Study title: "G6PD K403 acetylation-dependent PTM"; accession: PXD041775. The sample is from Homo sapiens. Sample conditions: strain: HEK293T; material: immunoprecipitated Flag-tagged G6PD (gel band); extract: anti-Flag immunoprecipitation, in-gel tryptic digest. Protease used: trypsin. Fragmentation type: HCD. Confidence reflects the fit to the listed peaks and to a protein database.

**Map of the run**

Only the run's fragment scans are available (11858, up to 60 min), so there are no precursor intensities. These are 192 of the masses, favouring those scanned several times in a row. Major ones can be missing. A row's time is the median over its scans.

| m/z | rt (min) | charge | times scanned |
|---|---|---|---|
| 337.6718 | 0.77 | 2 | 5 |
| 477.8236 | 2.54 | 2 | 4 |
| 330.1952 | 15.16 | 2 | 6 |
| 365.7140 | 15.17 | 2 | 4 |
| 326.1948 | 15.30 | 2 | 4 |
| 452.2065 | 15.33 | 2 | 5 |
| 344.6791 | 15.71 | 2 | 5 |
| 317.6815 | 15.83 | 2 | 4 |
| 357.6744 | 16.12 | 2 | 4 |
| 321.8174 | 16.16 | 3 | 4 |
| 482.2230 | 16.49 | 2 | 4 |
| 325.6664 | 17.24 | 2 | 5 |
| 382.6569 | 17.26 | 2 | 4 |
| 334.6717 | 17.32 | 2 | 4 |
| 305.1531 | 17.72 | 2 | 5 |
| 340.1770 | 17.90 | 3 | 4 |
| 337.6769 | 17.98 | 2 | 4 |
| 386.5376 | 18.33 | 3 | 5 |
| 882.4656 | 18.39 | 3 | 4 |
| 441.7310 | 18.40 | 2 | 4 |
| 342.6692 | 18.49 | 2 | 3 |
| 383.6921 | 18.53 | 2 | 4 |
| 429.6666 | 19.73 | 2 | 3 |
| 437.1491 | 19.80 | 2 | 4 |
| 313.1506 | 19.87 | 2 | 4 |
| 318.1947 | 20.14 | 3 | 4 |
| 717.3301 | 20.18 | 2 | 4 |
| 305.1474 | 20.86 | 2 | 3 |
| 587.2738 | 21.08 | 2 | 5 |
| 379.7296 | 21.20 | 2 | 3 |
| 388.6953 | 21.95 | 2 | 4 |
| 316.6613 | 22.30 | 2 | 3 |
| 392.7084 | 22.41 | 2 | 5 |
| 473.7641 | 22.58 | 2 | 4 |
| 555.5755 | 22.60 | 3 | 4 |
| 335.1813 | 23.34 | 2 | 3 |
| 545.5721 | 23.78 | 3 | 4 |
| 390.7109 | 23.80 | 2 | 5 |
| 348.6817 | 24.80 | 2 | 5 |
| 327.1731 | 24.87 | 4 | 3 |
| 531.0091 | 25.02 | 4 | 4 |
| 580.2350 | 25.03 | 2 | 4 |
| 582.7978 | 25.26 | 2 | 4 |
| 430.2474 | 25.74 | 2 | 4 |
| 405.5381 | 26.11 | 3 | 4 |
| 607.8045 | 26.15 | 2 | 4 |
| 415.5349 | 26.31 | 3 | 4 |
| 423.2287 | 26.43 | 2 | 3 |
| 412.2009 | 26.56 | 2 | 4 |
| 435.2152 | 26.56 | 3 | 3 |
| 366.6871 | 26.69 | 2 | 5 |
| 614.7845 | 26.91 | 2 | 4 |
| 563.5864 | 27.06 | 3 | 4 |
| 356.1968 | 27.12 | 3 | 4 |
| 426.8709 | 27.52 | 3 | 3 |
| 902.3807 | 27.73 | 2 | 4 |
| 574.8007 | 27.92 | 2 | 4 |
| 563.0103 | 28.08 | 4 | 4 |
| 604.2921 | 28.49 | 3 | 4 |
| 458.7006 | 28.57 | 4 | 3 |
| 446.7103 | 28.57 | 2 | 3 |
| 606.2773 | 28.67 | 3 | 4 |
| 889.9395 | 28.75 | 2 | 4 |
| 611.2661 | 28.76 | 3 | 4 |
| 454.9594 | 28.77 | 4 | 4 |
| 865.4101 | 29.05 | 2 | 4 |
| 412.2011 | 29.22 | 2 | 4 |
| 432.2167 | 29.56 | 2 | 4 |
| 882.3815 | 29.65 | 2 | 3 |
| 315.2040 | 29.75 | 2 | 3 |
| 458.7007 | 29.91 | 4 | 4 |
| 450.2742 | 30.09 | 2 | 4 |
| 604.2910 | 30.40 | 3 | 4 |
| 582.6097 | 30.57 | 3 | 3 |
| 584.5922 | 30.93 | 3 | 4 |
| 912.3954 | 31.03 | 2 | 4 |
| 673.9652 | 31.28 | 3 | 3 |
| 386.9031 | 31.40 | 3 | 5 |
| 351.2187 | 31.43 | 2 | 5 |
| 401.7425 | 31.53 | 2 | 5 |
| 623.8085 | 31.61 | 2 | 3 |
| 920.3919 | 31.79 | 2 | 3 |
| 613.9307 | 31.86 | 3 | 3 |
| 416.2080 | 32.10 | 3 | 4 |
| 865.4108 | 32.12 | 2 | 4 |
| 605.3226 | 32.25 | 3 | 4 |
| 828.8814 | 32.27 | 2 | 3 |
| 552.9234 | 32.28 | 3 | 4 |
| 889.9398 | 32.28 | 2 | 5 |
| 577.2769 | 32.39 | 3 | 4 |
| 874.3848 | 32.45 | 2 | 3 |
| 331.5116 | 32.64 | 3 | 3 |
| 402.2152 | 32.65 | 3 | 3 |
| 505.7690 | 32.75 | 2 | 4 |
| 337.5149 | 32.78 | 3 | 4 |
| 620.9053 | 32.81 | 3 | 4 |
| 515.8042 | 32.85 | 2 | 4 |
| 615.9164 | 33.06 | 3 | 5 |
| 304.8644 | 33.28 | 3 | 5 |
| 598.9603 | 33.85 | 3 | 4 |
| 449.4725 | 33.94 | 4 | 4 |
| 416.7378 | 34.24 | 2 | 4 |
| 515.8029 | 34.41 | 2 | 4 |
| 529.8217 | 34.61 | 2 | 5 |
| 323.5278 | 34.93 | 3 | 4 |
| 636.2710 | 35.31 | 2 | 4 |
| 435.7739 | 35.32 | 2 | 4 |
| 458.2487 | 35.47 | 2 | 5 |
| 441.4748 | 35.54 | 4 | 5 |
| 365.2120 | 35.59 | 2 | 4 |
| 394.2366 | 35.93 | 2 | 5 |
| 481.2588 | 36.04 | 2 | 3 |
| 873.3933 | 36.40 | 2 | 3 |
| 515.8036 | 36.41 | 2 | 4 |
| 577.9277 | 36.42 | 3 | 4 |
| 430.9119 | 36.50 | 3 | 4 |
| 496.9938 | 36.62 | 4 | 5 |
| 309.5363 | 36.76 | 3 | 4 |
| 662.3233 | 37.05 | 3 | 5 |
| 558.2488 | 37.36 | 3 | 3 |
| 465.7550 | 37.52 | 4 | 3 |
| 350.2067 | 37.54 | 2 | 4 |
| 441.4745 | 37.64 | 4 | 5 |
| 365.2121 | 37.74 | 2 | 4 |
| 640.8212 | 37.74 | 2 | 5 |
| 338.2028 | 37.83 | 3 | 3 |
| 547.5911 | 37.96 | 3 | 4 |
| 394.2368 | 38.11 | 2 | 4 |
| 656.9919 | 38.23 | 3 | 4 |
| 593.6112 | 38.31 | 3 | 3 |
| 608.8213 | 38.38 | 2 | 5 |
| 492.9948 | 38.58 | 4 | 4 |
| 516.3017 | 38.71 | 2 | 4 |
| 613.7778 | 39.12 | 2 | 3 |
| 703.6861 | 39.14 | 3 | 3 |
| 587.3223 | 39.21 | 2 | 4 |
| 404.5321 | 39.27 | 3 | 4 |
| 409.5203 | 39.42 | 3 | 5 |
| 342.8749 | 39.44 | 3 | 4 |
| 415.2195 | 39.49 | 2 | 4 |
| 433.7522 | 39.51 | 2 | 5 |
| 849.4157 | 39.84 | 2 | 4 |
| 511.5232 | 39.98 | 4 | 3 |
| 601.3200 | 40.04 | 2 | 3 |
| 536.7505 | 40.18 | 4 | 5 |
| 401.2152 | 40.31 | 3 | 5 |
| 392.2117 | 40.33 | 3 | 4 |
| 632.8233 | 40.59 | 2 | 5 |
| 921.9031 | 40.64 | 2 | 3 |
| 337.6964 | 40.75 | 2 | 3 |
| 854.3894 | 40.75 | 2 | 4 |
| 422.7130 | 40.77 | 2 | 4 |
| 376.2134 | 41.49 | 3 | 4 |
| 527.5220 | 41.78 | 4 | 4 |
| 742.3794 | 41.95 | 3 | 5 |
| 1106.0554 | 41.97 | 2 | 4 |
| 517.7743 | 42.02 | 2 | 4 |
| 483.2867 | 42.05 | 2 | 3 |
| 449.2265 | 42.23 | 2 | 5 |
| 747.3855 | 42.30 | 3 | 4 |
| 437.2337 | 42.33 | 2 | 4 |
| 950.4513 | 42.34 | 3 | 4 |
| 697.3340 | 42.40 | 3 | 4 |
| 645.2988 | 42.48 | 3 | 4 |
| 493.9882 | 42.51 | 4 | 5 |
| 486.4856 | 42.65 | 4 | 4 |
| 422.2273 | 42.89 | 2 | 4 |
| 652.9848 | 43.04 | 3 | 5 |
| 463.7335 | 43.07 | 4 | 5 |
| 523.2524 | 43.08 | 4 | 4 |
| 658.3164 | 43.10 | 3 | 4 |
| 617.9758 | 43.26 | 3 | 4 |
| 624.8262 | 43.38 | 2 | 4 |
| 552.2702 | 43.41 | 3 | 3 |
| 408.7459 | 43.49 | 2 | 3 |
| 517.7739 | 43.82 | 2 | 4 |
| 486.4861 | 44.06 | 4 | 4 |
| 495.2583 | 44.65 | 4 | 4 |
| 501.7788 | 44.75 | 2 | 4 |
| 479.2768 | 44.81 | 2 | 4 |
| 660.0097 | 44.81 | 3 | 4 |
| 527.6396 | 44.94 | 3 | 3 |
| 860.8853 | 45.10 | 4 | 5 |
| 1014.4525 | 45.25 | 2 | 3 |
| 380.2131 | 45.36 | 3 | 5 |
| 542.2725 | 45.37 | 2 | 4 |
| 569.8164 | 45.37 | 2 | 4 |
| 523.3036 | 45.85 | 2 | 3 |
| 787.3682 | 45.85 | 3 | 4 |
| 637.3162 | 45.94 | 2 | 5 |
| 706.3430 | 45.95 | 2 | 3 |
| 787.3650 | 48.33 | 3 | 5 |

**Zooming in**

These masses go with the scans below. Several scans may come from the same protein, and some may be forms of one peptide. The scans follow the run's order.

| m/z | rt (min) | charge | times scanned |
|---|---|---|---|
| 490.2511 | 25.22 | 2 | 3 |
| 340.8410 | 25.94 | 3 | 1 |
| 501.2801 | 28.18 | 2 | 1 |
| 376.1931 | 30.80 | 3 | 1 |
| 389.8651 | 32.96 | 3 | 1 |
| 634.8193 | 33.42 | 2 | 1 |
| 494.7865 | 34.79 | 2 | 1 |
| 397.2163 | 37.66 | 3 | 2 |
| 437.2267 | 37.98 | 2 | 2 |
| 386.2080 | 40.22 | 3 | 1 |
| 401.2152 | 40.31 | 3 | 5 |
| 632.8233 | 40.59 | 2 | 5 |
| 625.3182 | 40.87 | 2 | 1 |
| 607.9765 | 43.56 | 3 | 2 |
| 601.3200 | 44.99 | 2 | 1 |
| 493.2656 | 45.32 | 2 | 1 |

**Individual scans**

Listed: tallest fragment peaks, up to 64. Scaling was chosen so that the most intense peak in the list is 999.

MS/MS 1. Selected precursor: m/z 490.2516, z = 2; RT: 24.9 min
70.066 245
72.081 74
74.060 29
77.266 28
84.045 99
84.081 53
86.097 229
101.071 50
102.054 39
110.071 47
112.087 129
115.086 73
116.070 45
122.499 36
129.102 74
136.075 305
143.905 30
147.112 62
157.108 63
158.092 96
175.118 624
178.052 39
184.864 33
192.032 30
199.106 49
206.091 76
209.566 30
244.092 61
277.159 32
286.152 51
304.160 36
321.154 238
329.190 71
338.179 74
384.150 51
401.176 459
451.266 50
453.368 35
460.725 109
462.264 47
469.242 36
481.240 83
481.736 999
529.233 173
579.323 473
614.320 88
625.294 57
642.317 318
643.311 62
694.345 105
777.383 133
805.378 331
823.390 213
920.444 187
Peptide: REDQIYR (99%)
Explained peaks:
* 481.736 = precursor-17^2
* 175.118 = y1
* 579.323 = y4
* 401.176 = b3
* 805.378 = b6
* 642.317 = b5
* 136.075 = imm. Y
* 321.154 = y2-17
* 86.097 = imm. L/I
* 823.390 = y6
* 529.233 = b4
* 777.383 = a6
* 112.087 = imm. R-17
* 694.345 = y5
* 84.045 = imm. E-18
* 158.092 = y1-17
* 614.320 = a5
* 481.240 = precursor-18^2
* 338.179 = y2
* 157.108 = y1-18
* 244.092 = int(DQ)
* 625.294 = b5-17
* 286.152 = b2
* 384.150 = b3-17
* 101.071 = imm. Q
* 451.266 = y3
* 102.054 = imm. E

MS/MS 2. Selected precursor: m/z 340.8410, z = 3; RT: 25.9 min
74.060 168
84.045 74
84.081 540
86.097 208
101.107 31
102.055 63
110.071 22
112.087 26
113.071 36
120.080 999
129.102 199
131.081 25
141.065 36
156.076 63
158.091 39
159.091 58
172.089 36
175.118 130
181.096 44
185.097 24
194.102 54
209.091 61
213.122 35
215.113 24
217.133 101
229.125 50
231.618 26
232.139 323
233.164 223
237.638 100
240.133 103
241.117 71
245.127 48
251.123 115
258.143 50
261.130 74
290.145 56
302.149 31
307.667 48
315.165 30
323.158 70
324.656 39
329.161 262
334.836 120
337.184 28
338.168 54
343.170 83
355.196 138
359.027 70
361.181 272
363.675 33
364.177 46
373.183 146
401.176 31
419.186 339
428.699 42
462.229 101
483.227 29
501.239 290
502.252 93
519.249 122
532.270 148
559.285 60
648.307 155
Peptide: KEPFGTEGR (99%)
Explained peaks:
* 120.080 = imm. F
* 84.081 = imm. K-17
* 232.139 = y2
* 501.239 = y5-18
* 361.181 = y3
* 74.060 = imm. T
* 648.307 = y6-18
* 373.183 = y7-18^2
* 355.196 = b3
* 175.118 = y1
* 519.249 = y5
* 334.836 = precursor-18^3
* 251.123 = y5-18^2
* 240.133 = b2-18
* 217.133 = int(PF-28)
* 462.229 = y4
* 343.170 = y3-18
* 84.045 = imm. E-18
* 241.117 = b2-17
* 102.055 = imm. E
* 559.285 = b5
* 338.168 = b3-17
* 258.143 = b2
* 245.127 = int(PF)
* 181.096 = y3^2
* 158.091 = y1-17
* 324.656 = y6-18^2
* 172.089 = y3-18^2
* 302.149 = int(PFG)
* 101.107 = a1
* 337.184 = b3-18
* 112.087 = imm. R-17
* 231.618 = y4^2
* 215.113 = y2-17

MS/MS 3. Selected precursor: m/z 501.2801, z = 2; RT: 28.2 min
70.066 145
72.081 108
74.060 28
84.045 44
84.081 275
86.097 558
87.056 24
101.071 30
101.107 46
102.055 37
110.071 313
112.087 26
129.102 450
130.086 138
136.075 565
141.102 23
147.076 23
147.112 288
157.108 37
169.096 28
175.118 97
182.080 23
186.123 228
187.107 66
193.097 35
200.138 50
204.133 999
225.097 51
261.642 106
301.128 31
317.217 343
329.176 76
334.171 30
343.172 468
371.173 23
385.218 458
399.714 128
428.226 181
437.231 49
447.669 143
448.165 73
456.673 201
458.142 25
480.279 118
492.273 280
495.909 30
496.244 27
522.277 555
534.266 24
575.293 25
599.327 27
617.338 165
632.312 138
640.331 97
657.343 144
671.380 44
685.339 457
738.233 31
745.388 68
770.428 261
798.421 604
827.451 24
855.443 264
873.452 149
Peptide: RIDHYLGK (98%)
Explained peaks:
* 204.133 = y2
* 798.421 = b6
* 136.075 = imm. Y
* 86.097 = imm. L/I
* 522.277 = b4
* 343.172 = b5^2
* 385.218 = b3
* 685.339 = b5
* 129.102 = y1-18
* 317.217 = y3
* 110.071 = imm. H
* 147.112 = y1
* 492.273 = precursor-18^2
* 84.081 = imm. K-17
* 855.443 = b7
* 770.428 = a6
* 186.123 = y2-18
* 428.226 = b7^2
* 617.338 = y5
* 657.343 = a5
* 130.086 = y1-17
* 399.714 = b6^2
* 480.279 = y4
* 261.642 = b4^2
* 187.107 = y2-17
* 101.107 = imm. K
* 301.128 = int(HY)
* 334.171 = b5-18^2
* 112.087 = imm. R-17
* 827.451 = a7

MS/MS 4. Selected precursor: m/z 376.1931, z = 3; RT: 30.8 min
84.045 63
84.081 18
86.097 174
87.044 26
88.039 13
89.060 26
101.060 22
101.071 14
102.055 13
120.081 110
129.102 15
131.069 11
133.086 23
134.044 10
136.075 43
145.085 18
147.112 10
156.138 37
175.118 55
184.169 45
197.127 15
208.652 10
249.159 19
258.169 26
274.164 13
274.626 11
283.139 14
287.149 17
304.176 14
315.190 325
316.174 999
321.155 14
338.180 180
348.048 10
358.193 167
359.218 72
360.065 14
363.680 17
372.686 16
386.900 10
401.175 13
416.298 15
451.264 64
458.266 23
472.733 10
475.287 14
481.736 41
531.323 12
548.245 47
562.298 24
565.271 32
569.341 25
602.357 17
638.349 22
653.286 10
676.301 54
Against scan 1, the neutral mass is about 147.07 Da heavier. Recurring here: that scan's y1, y2 and y3. Shifted by that mass: scan 1's b3 to 548.245 (b4 here), b4 to 676.301 (b5 here).
Peptide: FREDQIYR (99%)
Explained peaks:
* 338.180 = y2
* 86.097 = imm. L/I
* 120.081 = imm. F
* 451.264 = y3
* 84.045 = imm. E-18
* 175.118 = y1
* 676.301 = b5
* 548.245 = b4
* 136.075 = imm. Y
* 481.736 = y7-17^2
* 562.298 = y4-17
* 287.149 = b2-17
* 321.155 = y2-17
* 101.071 = imm. Q
* 304.176 = b2
* 401.175 = int(RED)
* 102.055 = imm. E
* 88.039 = imm. D
* 274.626 = b4^2

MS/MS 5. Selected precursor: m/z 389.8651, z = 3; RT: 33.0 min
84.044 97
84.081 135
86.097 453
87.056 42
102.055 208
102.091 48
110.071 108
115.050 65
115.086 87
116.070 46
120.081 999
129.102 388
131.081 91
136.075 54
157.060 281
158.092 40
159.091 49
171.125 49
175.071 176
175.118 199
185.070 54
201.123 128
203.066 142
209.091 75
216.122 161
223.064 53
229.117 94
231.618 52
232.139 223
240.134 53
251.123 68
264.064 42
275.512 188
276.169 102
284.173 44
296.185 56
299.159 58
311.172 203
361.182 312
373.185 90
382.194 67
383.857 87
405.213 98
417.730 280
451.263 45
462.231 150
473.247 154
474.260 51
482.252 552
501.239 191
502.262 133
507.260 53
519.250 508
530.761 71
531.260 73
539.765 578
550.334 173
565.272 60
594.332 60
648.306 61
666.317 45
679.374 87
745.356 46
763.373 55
Compared with scan 2, this peptide measures about 147.07 Da heavier. Recurring here: that scan's y1, y2, y3, y4, y4^2 and y5. Moved by the same mass: that scan's b2 to 405.213 (b3 here), b3 to 502.262 (b4 here).
Peptide: FKEPFGTEGR (99%)
Explained peaks:
* 120.081 = imm. F
* 519.250 = y5
* 361.182 = y3
* 232.139 = y2
* 102.055 = imm. E
* 175.118 = y1
* 501.239 = y5-18
* 462.231 = y4
* 84.081 = imm. K-17
* 502.262 = b4
* 276.169 = b2
* 405.213 = b3
* 84.044 = imm. E-18
* 373.185 = y7-18^2
* 383.857 = precursor-18^3
* 251.123 = y5-18^2
* 382.194 = y7^2
* 648.306 = y6-18
* 763.373 = y7
* 231.618 = y4^2
* 745.356 = y7-18
* 666.317 = y6
* 158.092 = y1-17

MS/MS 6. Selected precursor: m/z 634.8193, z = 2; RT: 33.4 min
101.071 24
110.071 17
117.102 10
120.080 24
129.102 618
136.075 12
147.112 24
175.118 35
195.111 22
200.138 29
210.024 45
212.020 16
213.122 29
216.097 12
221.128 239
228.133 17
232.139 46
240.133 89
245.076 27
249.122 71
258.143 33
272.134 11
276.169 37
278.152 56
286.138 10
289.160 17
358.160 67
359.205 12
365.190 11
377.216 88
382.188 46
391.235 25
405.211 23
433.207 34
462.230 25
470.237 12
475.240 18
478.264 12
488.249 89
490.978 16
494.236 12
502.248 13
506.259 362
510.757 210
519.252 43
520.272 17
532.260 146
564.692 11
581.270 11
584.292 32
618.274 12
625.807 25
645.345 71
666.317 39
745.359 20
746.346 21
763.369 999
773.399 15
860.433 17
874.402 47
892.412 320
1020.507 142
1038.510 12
Against scan 5, the neutral mass is about 101.05 Da heavier. Shared peaks include that scan's y1, y2, y4, y5, y6, y7 and y7^2. Shifted by that mass: scan 5's b2 to 377.216 (b3 here), b3 to 506.259 (b4 here).
Peptide: TFKEPFGTEGR (99%)
Explained peaks:
* 763.369 = y7
* 506.259 = b4
* 892.412 = y8
* 221.128 = a2
* 510.757 = y9^2
* 1020.507 = y9
* 240.133 = int(KE-18)
* 488.249 = b4-18
* 377.216 = b3
* 249.122 = b2
* 874.402 = y8-18
* 382.188 = y7^2
* 232.139 = y2
* 519.252 = y5
* 666.317 = y6
* 276.169 = int(FK)
* 175.118 = y1
* 258.143 = int(KE)
* 584.292 = y10^2
* 625.807 = precursor-18^2
* 462.230 = y4
* 120.080 = imm. F
* 405.211 = int(FKE)
* 746.346 = y7-17
* 745.359 = y7-18
* 502.248 = y9-17^2
* 478.264 = a4
* 359.205 = b3-18

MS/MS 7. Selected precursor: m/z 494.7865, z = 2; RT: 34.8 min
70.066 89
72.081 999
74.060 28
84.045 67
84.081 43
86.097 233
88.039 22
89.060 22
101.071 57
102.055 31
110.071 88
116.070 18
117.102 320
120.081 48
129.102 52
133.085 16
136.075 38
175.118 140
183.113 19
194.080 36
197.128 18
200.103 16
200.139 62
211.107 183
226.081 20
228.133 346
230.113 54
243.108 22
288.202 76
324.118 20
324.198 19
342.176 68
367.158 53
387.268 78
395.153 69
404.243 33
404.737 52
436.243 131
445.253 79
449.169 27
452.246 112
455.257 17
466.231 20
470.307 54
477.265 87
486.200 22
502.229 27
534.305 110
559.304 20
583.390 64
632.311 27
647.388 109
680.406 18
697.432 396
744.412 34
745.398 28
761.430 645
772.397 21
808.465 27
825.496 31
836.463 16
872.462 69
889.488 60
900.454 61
Peptide: VQNLM[Oxidation]VLR (90%)
Explained peaks:
* 72.081 = imm. V
* 761.430 = y6
* 697.432 = y6-64
* 228.133 = b2
* 86.097 = imm. L/I
* 211.107 = b2-17
* 175.118 = y1
* 534.305 = y4
* 647.388 = y5
* 445.253 = y7^2
* 387.268 = y3
* 288.202 = y2
* 872.462 = y7-17
* 342.176 = b3
* 84.045 = imm. Q-17
* 583.390 = y5-64
* 200.139 = a2
* 889.488 = y7
* 101.071 = imm. Q
* 470.307 = y4-64
* 825.496 = y7-64
* 243.108 = int(QN)
* 324.198 = y5^2
* 455.257 = b4

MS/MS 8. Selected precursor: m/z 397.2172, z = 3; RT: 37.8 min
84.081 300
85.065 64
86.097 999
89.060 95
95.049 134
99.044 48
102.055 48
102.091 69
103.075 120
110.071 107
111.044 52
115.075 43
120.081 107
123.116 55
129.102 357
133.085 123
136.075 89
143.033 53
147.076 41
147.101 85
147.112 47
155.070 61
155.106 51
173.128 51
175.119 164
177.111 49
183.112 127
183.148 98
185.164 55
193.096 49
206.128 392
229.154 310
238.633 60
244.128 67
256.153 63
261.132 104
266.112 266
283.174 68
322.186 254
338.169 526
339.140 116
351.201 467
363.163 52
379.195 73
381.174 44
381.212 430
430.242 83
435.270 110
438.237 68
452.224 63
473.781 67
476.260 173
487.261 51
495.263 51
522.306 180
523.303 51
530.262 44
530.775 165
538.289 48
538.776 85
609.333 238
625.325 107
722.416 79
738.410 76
Peptide: LSNH[Oxidation]ISSLFR (55%)
Explained peaks:
* 86.097 = imm. L/I
* 322.186 = y2
* 609.333 = y5
* 522.306 = y4
* 175.119 = y1
* 183.112 = b2-18
* 435.270 = y3
* 120.081 = imm. F
* 110.071 = imm. H
* 538.776 = y9^2
* 722.416 = y6
* 438.237 = y7^2
* 495.263 = y8^2
* 173.128 = a2
* 530.262 = y9-17^2

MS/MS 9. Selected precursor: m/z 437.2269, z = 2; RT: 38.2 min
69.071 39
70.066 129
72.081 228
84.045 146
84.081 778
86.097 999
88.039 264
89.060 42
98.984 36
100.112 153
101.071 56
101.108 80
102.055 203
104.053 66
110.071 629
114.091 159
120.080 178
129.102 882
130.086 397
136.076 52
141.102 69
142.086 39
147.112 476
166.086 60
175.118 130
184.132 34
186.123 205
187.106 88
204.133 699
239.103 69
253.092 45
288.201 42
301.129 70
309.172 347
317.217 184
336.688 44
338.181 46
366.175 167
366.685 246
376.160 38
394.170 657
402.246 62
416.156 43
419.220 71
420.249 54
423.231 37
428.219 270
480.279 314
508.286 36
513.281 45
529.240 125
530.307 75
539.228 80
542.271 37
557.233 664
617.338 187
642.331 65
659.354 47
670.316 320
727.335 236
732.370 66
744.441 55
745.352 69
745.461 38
Compared with scan 3, this peptide measures about 128.11 Da lighter. Recurring here: that scan's y1, y2, y3, y4 and y5. Moved by the same mass: scan 3's b4 to 394.170 (b3 here), b5 to 557.233 (b4 here), b6 to 670.316 (b5 here), b7 to 727.335 (b6 here).
Peptide: [Formyl]-IDHYLGK (85%)
Explained peaks:
* 86.097 = imm. L/I
* 129.102 = y1-18
* 84.081 = imm. K-17
* 204.133 = y2
* 557.233 = b4
* 394.170 = b3
* 110.071 = imm. H
* 147.112 = y1
* 130.086 = y1-17
* 309.172 = y5^2
* 670.316 = b5
* 480.279 = y4
* 428.219 = precursor-18^2
* 88.039 = imm. D
* 366.685 = y6^2
* 727.335 = b6
* 186.123 = y2-18
* 617.338 = y5
* 317.217 = y3
* 366.175 = a3
* 114.091 = a1
* 529.240 = a4
* 187.106 = y2-17
* 539.228 = b4-18
* 101.108 = imm. K
* 301.129 = int(HY)
* 239.103 = b2-18
* 732.370 = y6
* 136.076 = imm. Y
* 253.092 = int(DH)
* 416.156 = int(DHY)
* 142.086 = b1
* 376.160 = b3-18

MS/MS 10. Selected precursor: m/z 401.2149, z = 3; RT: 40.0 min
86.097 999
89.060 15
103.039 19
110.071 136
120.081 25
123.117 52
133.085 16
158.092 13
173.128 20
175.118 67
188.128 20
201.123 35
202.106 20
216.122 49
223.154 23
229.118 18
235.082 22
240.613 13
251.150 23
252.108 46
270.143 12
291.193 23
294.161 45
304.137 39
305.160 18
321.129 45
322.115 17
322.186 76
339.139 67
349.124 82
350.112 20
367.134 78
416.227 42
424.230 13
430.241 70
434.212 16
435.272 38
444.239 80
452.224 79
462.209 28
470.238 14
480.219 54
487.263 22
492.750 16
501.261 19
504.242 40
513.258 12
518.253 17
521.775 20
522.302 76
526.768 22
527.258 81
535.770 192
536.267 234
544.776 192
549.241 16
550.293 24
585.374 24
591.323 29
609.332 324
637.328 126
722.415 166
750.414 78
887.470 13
Peptide: LS[Formyl]NHISSLFR (70%)
Explained peaks:
* 86.097 = imm. L/I
* 609.332 = y5
* 536.267 = y9-17^2
* 544.776 = y9^2
* 535.770 = y9-18^2
* 722.415 = y6
* 110.071 = imm. H
* 349.124 = int(S[Formyl]NH-18)
* 452.224 = a4
* 367.134 = int(S[Formyl]NH)
* 522.302 = y4
* 322.186 = y2
* 430.241 = y7^2
* 175.118 = y1
* 480.219 = b4
* 252.108 = int(NH)
* 435.272 = y3
* 201.123 = a2
* 591.323 = y5-18
* 462.209 = b4-18
* 120.081 = imm. F
* 251.150 = int(HI)
* 223.154 = int(HI-28)
* 487.263 = y8^2
* 305.160 = y2-17
* 229.118 = b2
* 240.613 = b4^2
* 158.092 = y1-17

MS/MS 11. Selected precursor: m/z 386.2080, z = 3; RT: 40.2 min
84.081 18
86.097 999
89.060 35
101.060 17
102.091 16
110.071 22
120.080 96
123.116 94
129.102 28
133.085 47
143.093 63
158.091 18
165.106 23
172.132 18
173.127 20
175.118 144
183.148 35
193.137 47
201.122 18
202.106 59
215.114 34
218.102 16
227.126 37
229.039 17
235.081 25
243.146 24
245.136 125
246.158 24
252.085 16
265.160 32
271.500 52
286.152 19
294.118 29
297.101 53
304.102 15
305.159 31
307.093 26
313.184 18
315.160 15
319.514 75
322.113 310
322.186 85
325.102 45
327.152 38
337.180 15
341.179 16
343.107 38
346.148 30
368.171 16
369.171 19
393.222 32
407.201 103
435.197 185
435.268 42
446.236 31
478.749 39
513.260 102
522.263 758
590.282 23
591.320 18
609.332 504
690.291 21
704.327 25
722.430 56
Peptide: LSN[Ammonia-loss]HISSLFR (70%)
Explained peaks:
* 86.097 = imm. L/I
* 522.263 = y9^2
* 609.332 = y5
* 322.113 = int(SN[Ammonia-loss]H)
* 435.197 = b4
* 175.118 = y1
* 407.201 = a4
* 513.260 = y9-18^2
* 120.080 = imm. F
* 322.186 = y2
* 435.268 = y3
* 478.749 = y8^2
* 305.159 = y2-17
* 235.081 = int(N[Ammonia-loss]H)
* 704.327 = b7-18
* 110.071 = imm. H
* 173.127 = a2
* 158.091 = y1-17
* 201.122 = b2
* 591.320 = y5-18
* 218.102 = b4^2
* 304.102 = int(SN[Ammonia-loss]H-18)

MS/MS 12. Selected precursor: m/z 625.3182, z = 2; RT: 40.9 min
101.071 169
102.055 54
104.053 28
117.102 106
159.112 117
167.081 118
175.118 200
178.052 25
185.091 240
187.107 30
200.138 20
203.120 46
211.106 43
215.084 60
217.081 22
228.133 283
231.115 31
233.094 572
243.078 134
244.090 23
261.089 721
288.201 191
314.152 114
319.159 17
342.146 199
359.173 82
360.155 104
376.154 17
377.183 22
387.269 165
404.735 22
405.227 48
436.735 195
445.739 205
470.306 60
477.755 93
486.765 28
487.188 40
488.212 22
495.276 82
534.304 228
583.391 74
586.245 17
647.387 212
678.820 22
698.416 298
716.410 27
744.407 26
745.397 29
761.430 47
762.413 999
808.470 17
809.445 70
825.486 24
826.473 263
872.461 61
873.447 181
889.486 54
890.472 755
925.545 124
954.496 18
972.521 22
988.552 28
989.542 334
Relative to scan 7, this peptide measures about 261.06 Da heavier. Shared peaks include that scan's y1, y2, y3, y4 and y5.
Peptide: EMVQN[Deamidated]LM[Oxidation]VLR (99%)
Explained peaks:
* 762.413 = y6
* 890.472 = y7
* 261.089 = b2
* 233.094 = a2
* 989.542 = y8
* 698.416 = y6-64
* 228.133 = int(VQ)
* 826.473 = y7-64
* 534.304 = y4
* 647.387 = y5
* 445.739 = y7^2
* 175.118 = y1
* 342.146 = b3-18
* 288.201 = y2
* 873.447 = y7-17
* 101.071 = imm. Q
* 387.269 = y3
* 243.078 = b2-18
* 925.545 = y8-64
* 360.155 = b3
* 495.276 = y8^2
* 359.173 = int(MVQ)
* 583.391 = y5-64
* 470.306 = y4-64
* 102.055 = a1
* 203.120 = int(MV-28)
* 231.115 = int(MV)
* 486.765 = y8-17^2
* 104.053 = imm. M
* 244.090 = int(QN[Deamidated])
* 488.212 = b4
* 972.521 = y8-17
* 200.138 = int(VQ-28)
* 376.154 = int(N[Deamidated]LM[Oxidation])

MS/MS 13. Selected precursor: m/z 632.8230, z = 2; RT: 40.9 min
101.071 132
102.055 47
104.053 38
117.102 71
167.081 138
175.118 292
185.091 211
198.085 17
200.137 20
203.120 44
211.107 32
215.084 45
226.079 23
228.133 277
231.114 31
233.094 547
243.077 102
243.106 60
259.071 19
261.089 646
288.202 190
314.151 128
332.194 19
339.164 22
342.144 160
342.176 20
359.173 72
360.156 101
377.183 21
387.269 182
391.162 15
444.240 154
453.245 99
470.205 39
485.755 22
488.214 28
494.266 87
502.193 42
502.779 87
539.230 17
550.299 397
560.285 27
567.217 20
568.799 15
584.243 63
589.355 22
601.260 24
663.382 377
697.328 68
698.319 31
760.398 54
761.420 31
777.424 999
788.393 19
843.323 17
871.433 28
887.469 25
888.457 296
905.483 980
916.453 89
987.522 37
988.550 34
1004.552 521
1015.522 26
Against scan 12, the neutral mass is about 15.01 Da heavier. Recurring here: that scan's b2, b3, b4, y1, y2 and y3. Shifted by that mass, divided by the ion's charge: scan 12's y6 to 777.424, y7 to 905.483, y7^2 to 453.245, y8 to 1004.552, y8^2 to 502.779.
Peptide: EMVQNLM[Dioxidation]VLR (90%)
Explained peaks:
* 777.424 = y6
* 905.483 = y7
* 261.089 = b2
* 233.094 = a2
* 1004.552 = y8
* 550.299 = y4
* 663.382 = y5
* 888.457 = y7-17
* 175.118 = y1
* 228.133 = int(VQ)
* 288.202 = y2
* 387.269 = y3
* 342.144 = b3-18
* 101.071 = imm. Q
* 243.077 = b2-18
* 360.156 = b3
* 453.245 = y7^2
* 502.779 = y8^2
* 494.266 = y8-17^2
* 359.173 = int(MVQ)
* 697.328 = b6-18
* 584.243 = b5-18
* 243.106 = int(QN)
* 760.398 = y6-17
* 102.055 = a1
* 203.120 = int(MV-28)
* 470.205 = b4-18
* 104.053 = imm. M
* 987.522 = y8-17
* 698.319 = b6-17
* 231.114 = int(MV)
* 488.214 = b4
* 200.137 = int(VQ-28)
* 342.176 = int(VQN)
* 332.194 = y5^2
* 391.162 = int(NLM[Dioxidation])

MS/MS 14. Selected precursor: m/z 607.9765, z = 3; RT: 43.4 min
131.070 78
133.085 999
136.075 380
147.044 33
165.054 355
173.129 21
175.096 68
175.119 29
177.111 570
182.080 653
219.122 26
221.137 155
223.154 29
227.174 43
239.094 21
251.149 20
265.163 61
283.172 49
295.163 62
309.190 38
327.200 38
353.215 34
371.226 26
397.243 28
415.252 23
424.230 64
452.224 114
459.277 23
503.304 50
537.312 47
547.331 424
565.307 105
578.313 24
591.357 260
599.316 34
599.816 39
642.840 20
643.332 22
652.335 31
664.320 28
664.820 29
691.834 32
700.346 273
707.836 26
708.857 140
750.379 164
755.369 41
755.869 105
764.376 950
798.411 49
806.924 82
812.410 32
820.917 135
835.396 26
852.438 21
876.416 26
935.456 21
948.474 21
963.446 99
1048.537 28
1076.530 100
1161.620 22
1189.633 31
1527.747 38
Peptide: LSNHISSLFREDQIY (99%)
Explained peaks:
* 764.376 = b13^2
* 182.080 = y1
* 136.075 = imm. Y
* 700.346 = b12^2
* 820.917 = b14^2
* 452.224 = b4
* 565.307 = b5
* 755.869 = b13-17^2
* 424.230 = a4
* 295.163 = y2
* 537.312 = a5
* 755.369 = b13-18^2
* 1527.747 = b13
* 691.834 = b12-17^2
* 812.410 = b14-17^2
* 652.335 = b6
* 578.313 = b10^2
* 173.129 = a2
* 642.840 = b11^2

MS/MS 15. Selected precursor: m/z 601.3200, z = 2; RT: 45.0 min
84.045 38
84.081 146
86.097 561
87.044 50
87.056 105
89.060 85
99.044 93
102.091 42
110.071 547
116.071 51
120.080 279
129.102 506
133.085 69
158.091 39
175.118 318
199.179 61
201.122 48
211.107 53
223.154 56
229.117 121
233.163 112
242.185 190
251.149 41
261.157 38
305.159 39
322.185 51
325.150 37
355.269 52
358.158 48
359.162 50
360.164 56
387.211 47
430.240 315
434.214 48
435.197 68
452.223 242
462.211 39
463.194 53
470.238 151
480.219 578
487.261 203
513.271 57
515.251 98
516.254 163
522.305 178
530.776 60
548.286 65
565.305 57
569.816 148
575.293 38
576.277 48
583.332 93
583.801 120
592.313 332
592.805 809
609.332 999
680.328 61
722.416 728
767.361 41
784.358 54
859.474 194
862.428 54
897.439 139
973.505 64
Peptide: [Formyl]-LSNHISSLFR (85%)
Explained peaks:
* 609.332 = y5
* 592.805 = precursor-17^2
* 722.416 = y6
* 480.219 = b4
* 86.097 = imm. L/I
* 110.071 = imm. H
* 592.313 = precursor-18^2
* 175.118 = y1
* 430.240 = y7^2
* 120.080 = imm. F
* 452.223 = a4
* 487.261 = y8^2
* 859.474 = y7
* 522.305 = y4
* 229.117 = b2
* 233.163 = int(LF-28)
* 87.056 = imm. N
* 973.505 = y8
* 680.328 = b6
* 530.776 = y9^2
* 223.154 = int(HI-28)
* 862.428 = b8-18
* 463.194 = b4-17
* 211.107 = b2-18
* 322.185 = y2
* 201.122 = a2
* 576.277 = b5-17
* 767.361 = b7
* 251.149 = int(HI)
* 158.091 = y1-17
* 305.159 = y2-17
* 462.211 = b4-18
* 575.293 = b5-18
* 261.157 = int(LF)
* 325.150 = b3-18

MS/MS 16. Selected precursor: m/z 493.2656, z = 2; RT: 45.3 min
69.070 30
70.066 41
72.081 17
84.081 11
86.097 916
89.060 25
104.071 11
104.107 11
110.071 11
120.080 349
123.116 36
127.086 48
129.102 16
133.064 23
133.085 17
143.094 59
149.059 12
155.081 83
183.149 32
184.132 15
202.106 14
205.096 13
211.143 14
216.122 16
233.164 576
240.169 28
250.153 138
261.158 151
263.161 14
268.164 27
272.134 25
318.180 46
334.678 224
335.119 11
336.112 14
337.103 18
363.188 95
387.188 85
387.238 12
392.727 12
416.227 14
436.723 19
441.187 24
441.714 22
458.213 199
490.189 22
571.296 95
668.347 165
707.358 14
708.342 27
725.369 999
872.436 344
Peptide: IFGPIWN[Ammonia-loss]R (70%)
Explained peaks:
* 725.369 = y6
* 86.097 = imm. L/I
* 233.164 = a2
* 120.080 = imm. F
* 872.436 = y7
* 334.678 = y5^2
* 458.213 = y3
* 668.347 = y5
* 261.158 = b2
* 363.188 = y6^2
* 571.296 = y4
* 155.081 = int(GP)
* 127.086 = int(GP-28)
* 318.180 = b3
* 70.066 = imm. P
* 183.149 = int(PI-28)
* 268.164 = int(GPI)
* 708.342 = y6-17
* 272.134 = y2
* 441.187 = y3-17
* 436.723 = y7^2
* 211.143 = int(PI)
* 205.096 = int(FG)

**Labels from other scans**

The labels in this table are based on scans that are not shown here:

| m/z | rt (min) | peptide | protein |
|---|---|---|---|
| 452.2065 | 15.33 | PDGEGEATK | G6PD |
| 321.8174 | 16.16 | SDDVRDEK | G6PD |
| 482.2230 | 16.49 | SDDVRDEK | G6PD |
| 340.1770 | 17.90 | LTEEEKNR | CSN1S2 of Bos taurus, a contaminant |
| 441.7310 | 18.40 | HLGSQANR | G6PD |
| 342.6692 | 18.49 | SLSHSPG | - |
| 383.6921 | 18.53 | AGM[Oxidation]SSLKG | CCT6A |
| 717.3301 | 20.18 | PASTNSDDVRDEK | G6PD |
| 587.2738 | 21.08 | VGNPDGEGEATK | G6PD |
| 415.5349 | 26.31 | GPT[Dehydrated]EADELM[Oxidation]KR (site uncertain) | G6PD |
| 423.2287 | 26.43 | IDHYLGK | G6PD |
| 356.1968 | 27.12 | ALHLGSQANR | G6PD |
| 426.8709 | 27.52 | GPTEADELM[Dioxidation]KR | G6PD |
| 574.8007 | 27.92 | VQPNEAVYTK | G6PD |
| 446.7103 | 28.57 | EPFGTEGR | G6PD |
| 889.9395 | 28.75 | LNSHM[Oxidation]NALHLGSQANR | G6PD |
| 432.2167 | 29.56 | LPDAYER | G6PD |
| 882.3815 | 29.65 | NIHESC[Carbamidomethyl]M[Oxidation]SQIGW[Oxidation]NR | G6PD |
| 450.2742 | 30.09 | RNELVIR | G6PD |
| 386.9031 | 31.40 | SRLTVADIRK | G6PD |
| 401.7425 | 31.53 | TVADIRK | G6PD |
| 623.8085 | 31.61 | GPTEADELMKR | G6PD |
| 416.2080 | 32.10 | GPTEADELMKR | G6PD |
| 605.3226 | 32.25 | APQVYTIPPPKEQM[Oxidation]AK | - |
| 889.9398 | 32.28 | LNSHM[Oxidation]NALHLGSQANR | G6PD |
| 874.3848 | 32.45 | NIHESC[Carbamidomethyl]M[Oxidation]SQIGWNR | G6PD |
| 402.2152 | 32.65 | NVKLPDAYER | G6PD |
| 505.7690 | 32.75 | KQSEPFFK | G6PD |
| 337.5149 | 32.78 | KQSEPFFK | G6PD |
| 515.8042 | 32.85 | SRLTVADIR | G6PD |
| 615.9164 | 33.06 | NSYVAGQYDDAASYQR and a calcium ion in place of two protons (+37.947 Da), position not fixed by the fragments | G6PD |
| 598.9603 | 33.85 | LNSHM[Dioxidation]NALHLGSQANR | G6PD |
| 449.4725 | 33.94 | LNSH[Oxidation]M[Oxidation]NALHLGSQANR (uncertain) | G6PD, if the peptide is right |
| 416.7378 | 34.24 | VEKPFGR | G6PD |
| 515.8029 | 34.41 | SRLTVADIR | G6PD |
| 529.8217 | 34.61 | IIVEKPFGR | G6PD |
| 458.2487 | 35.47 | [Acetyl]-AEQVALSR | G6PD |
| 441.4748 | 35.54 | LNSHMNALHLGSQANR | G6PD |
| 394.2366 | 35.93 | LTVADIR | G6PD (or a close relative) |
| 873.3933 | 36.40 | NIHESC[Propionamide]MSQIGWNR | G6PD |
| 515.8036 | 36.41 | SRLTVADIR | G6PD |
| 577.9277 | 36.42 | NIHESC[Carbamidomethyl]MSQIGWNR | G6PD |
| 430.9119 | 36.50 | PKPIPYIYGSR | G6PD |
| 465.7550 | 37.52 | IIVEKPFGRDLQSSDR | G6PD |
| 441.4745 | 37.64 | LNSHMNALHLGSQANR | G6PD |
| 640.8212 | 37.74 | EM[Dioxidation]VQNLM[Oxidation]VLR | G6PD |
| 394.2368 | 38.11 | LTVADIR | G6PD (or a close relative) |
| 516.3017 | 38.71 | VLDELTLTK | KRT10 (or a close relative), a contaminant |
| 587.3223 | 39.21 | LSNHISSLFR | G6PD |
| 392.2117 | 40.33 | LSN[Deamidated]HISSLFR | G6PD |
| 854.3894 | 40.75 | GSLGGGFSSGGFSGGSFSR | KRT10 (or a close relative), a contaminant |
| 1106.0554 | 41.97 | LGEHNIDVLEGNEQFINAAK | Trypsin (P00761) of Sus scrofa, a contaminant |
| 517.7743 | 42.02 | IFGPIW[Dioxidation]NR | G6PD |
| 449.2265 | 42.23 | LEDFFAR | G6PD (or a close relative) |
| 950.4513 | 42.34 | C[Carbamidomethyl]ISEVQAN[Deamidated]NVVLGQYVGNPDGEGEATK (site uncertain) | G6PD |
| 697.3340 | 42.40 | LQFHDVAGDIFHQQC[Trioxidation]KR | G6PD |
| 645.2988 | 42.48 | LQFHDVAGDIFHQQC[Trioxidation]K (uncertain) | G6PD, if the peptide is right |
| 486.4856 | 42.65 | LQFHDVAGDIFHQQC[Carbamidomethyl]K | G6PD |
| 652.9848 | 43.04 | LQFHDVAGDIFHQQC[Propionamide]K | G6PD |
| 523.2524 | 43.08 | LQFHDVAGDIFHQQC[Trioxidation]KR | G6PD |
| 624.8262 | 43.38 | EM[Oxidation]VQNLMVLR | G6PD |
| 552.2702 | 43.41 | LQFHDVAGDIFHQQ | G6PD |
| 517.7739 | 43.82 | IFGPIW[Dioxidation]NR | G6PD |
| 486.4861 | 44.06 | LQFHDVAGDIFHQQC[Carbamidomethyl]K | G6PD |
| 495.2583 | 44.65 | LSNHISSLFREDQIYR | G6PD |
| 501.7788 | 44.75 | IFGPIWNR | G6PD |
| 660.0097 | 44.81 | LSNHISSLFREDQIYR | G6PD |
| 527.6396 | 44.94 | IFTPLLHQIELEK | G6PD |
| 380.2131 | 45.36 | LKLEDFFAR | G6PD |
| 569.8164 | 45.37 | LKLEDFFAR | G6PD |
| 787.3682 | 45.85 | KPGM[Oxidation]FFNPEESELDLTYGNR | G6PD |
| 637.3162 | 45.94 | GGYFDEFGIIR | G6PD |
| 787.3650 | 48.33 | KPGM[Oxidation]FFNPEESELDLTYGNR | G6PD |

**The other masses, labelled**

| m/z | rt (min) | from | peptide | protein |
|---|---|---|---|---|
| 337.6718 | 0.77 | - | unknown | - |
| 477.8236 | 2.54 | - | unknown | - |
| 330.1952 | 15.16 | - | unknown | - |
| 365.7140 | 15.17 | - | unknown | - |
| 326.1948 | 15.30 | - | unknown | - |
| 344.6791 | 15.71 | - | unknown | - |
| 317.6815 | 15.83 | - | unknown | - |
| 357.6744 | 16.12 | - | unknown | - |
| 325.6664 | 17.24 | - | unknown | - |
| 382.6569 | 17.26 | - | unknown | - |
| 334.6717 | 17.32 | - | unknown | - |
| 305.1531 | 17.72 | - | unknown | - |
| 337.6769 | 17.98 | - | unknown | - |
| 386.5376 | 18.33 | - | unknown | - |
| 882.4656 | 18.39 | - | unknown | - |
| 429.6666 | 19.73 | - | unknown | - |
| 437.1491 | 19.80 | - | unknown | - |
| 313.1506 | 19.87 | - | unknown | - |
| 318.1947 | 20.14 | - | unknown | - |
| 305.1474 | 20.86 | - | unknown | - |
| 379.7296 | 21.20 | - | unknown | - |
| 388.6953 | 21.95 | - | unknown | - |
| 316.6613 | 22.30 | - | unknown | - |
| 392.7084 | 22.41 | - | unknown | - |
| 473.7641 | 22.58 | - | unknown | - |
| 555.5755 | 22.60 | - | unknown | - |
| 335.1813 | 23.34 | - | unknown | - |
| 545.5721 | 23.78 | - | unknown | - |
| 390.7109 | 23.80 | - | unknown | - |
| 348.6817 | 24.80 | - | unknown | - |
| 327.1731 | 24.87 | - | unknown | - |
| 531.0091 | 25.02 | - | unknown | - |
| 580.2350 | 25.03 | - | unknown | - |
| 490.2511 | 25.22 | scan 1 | REDQIYR | G6PD |
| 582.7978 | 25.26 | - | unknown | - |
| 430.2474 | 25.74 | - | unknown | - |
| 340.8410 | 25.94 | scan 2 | KEPFGTEGR | G6PD |
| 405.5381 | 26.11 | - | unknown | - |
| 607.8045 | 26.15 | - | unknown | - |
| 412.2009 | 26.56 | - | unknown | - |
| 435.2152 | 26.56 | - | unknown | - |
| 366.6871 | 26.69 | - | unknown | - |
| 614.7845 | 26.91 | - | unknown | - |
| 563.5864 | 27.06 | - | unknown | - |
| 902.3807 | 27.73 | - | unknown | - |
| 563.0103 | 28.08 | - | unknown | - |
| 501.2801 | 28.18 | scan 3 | RIDHYLGK | G6PD |
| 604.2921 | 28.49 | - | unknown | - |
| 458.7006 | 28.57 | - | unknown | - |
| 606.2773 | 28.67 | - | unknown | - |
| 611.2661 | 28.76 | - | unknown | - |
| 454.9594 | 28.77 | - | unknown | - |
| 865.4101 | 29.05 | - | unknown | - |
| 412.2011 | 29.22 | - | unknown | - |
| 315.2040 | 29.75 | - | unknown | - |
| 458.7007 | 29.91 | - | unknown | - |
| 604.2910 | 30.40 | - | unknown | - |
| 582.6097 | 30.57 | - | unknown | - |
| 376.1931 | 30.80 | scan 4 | FREDQIYR | G6PD |
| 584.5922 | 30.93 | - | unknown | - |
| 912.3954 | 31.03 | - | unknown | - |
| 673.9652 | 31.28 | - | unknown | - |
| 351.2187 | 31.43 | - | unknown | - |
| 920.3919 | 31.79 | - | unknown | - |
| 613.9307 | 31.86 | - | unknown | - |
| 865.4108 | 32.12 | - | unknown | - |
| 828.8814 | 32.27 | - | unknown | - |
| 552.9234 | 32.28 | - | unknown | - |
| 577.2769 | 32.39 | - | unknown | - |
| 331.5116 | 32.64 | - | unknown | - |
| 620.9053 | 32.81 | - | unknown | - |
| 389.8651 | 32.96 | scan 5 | FKEPFGTEGR | G6PD |
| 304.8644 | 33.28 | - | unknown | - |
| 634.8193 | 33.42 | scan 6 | TFKEPFGTEGR | G6PD |
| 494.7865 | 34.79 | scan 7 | VQNLM[Oxidation]VLR | G6PD |
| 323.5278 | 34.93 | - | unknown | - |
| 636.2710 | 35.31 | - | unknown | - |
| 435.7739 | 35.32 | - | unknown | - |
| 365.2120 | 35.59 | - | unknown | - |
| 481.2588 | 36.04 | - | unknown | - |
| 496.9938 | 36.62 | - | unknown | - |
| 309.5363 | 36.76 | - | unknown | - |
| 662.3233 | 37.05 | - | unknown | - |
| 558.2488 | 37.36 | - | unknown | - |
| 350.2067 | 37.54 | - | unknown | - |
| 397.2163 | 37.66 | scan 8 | LSNH[Oxidation]ISSLFR (uncertain) | G6PD, if the peptide is right |
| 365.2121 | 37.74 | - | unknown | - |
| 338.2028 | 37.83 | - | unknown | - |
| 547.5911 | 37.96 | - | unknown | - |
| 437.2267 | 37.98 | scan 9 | [Formyl]-IDHYLGK | G6PD |
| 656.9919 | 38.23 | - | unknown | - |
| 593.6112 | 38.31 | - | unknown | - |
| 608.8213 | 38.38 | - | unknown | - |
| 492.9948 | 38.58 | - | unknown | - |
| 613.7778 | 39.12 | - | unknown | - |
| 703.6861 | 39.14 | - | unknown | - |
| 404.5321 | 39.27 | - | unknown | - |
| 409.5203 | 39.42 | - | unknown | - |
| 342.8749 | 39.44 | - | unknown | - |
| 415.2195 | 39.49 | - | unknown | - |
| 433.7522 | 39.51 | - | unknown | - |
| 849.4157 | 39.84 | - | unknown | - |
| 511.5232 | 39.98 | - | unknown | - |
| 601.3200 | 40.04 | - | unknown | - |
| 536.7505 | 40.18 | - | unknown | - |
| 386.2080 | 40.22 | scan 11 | LSN[Ammonia-loss]HISSLFR (uncertain) | G6PD, if the peptide is right |
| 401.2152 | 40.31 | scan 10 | LS[Formyl]NHISSLFR (uncertain) | G6PD, if the peptide is right |
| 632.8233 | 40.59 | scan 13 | EMVQNLM[Dioxidation]VLR | G6PD |
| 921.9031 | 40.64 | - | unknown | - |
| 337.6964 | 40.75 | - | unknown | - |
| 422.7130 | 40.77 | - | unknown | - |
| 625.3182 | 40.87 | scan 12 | EMVQN[Deamidated]LM[Oxidation]VLR | G6PD |
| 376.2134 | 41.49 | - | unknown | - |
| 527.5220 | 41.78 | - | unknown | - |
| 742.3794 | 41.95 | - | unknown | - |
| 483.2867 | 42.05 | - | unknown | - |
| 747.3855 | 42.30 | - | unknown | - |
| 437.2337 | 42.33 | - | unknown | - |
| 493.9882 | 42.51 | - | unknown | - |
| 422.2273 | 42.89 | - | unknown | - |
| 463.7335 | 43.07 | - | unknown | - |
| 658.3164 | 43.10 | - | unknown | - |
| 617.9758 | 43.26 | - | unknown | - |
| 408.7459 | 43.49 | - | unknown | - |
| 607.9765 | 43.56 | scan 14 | LSNHISSLFREDQIY | G6PD |
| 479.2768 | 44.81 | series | probably a PEG-type polymer or detergent, in a series with steps of C2H4O | - |
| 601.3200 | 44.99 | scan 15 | [Formyl]-LSNHISSLFR | G6PD |
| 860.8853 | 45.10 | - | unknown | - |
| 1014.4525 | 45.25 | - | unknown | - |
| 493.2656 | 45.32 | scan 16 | IFGPIWN[Ammonia-loss]R (uncertain) | G6PD, if the peptide is right |
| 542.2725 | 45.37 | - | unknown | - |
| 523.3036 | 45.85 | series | probably a PEG-type polymer or detergent, in a series with steps of C2H4O | - |
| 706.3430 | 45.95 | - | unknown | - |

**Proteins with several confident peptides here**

- Scans 1, 2, 3, 4, 5, 6, 7, 9, 12, 13, 14 and 15: 11 peptides of Glucose-6-phosphate 1-dehydrogenase (G6PD, P11413). These scans cover residues 183-215 and 236-246 of its 515 residues. Scans 8, 10, 11 and 16 may belong here too.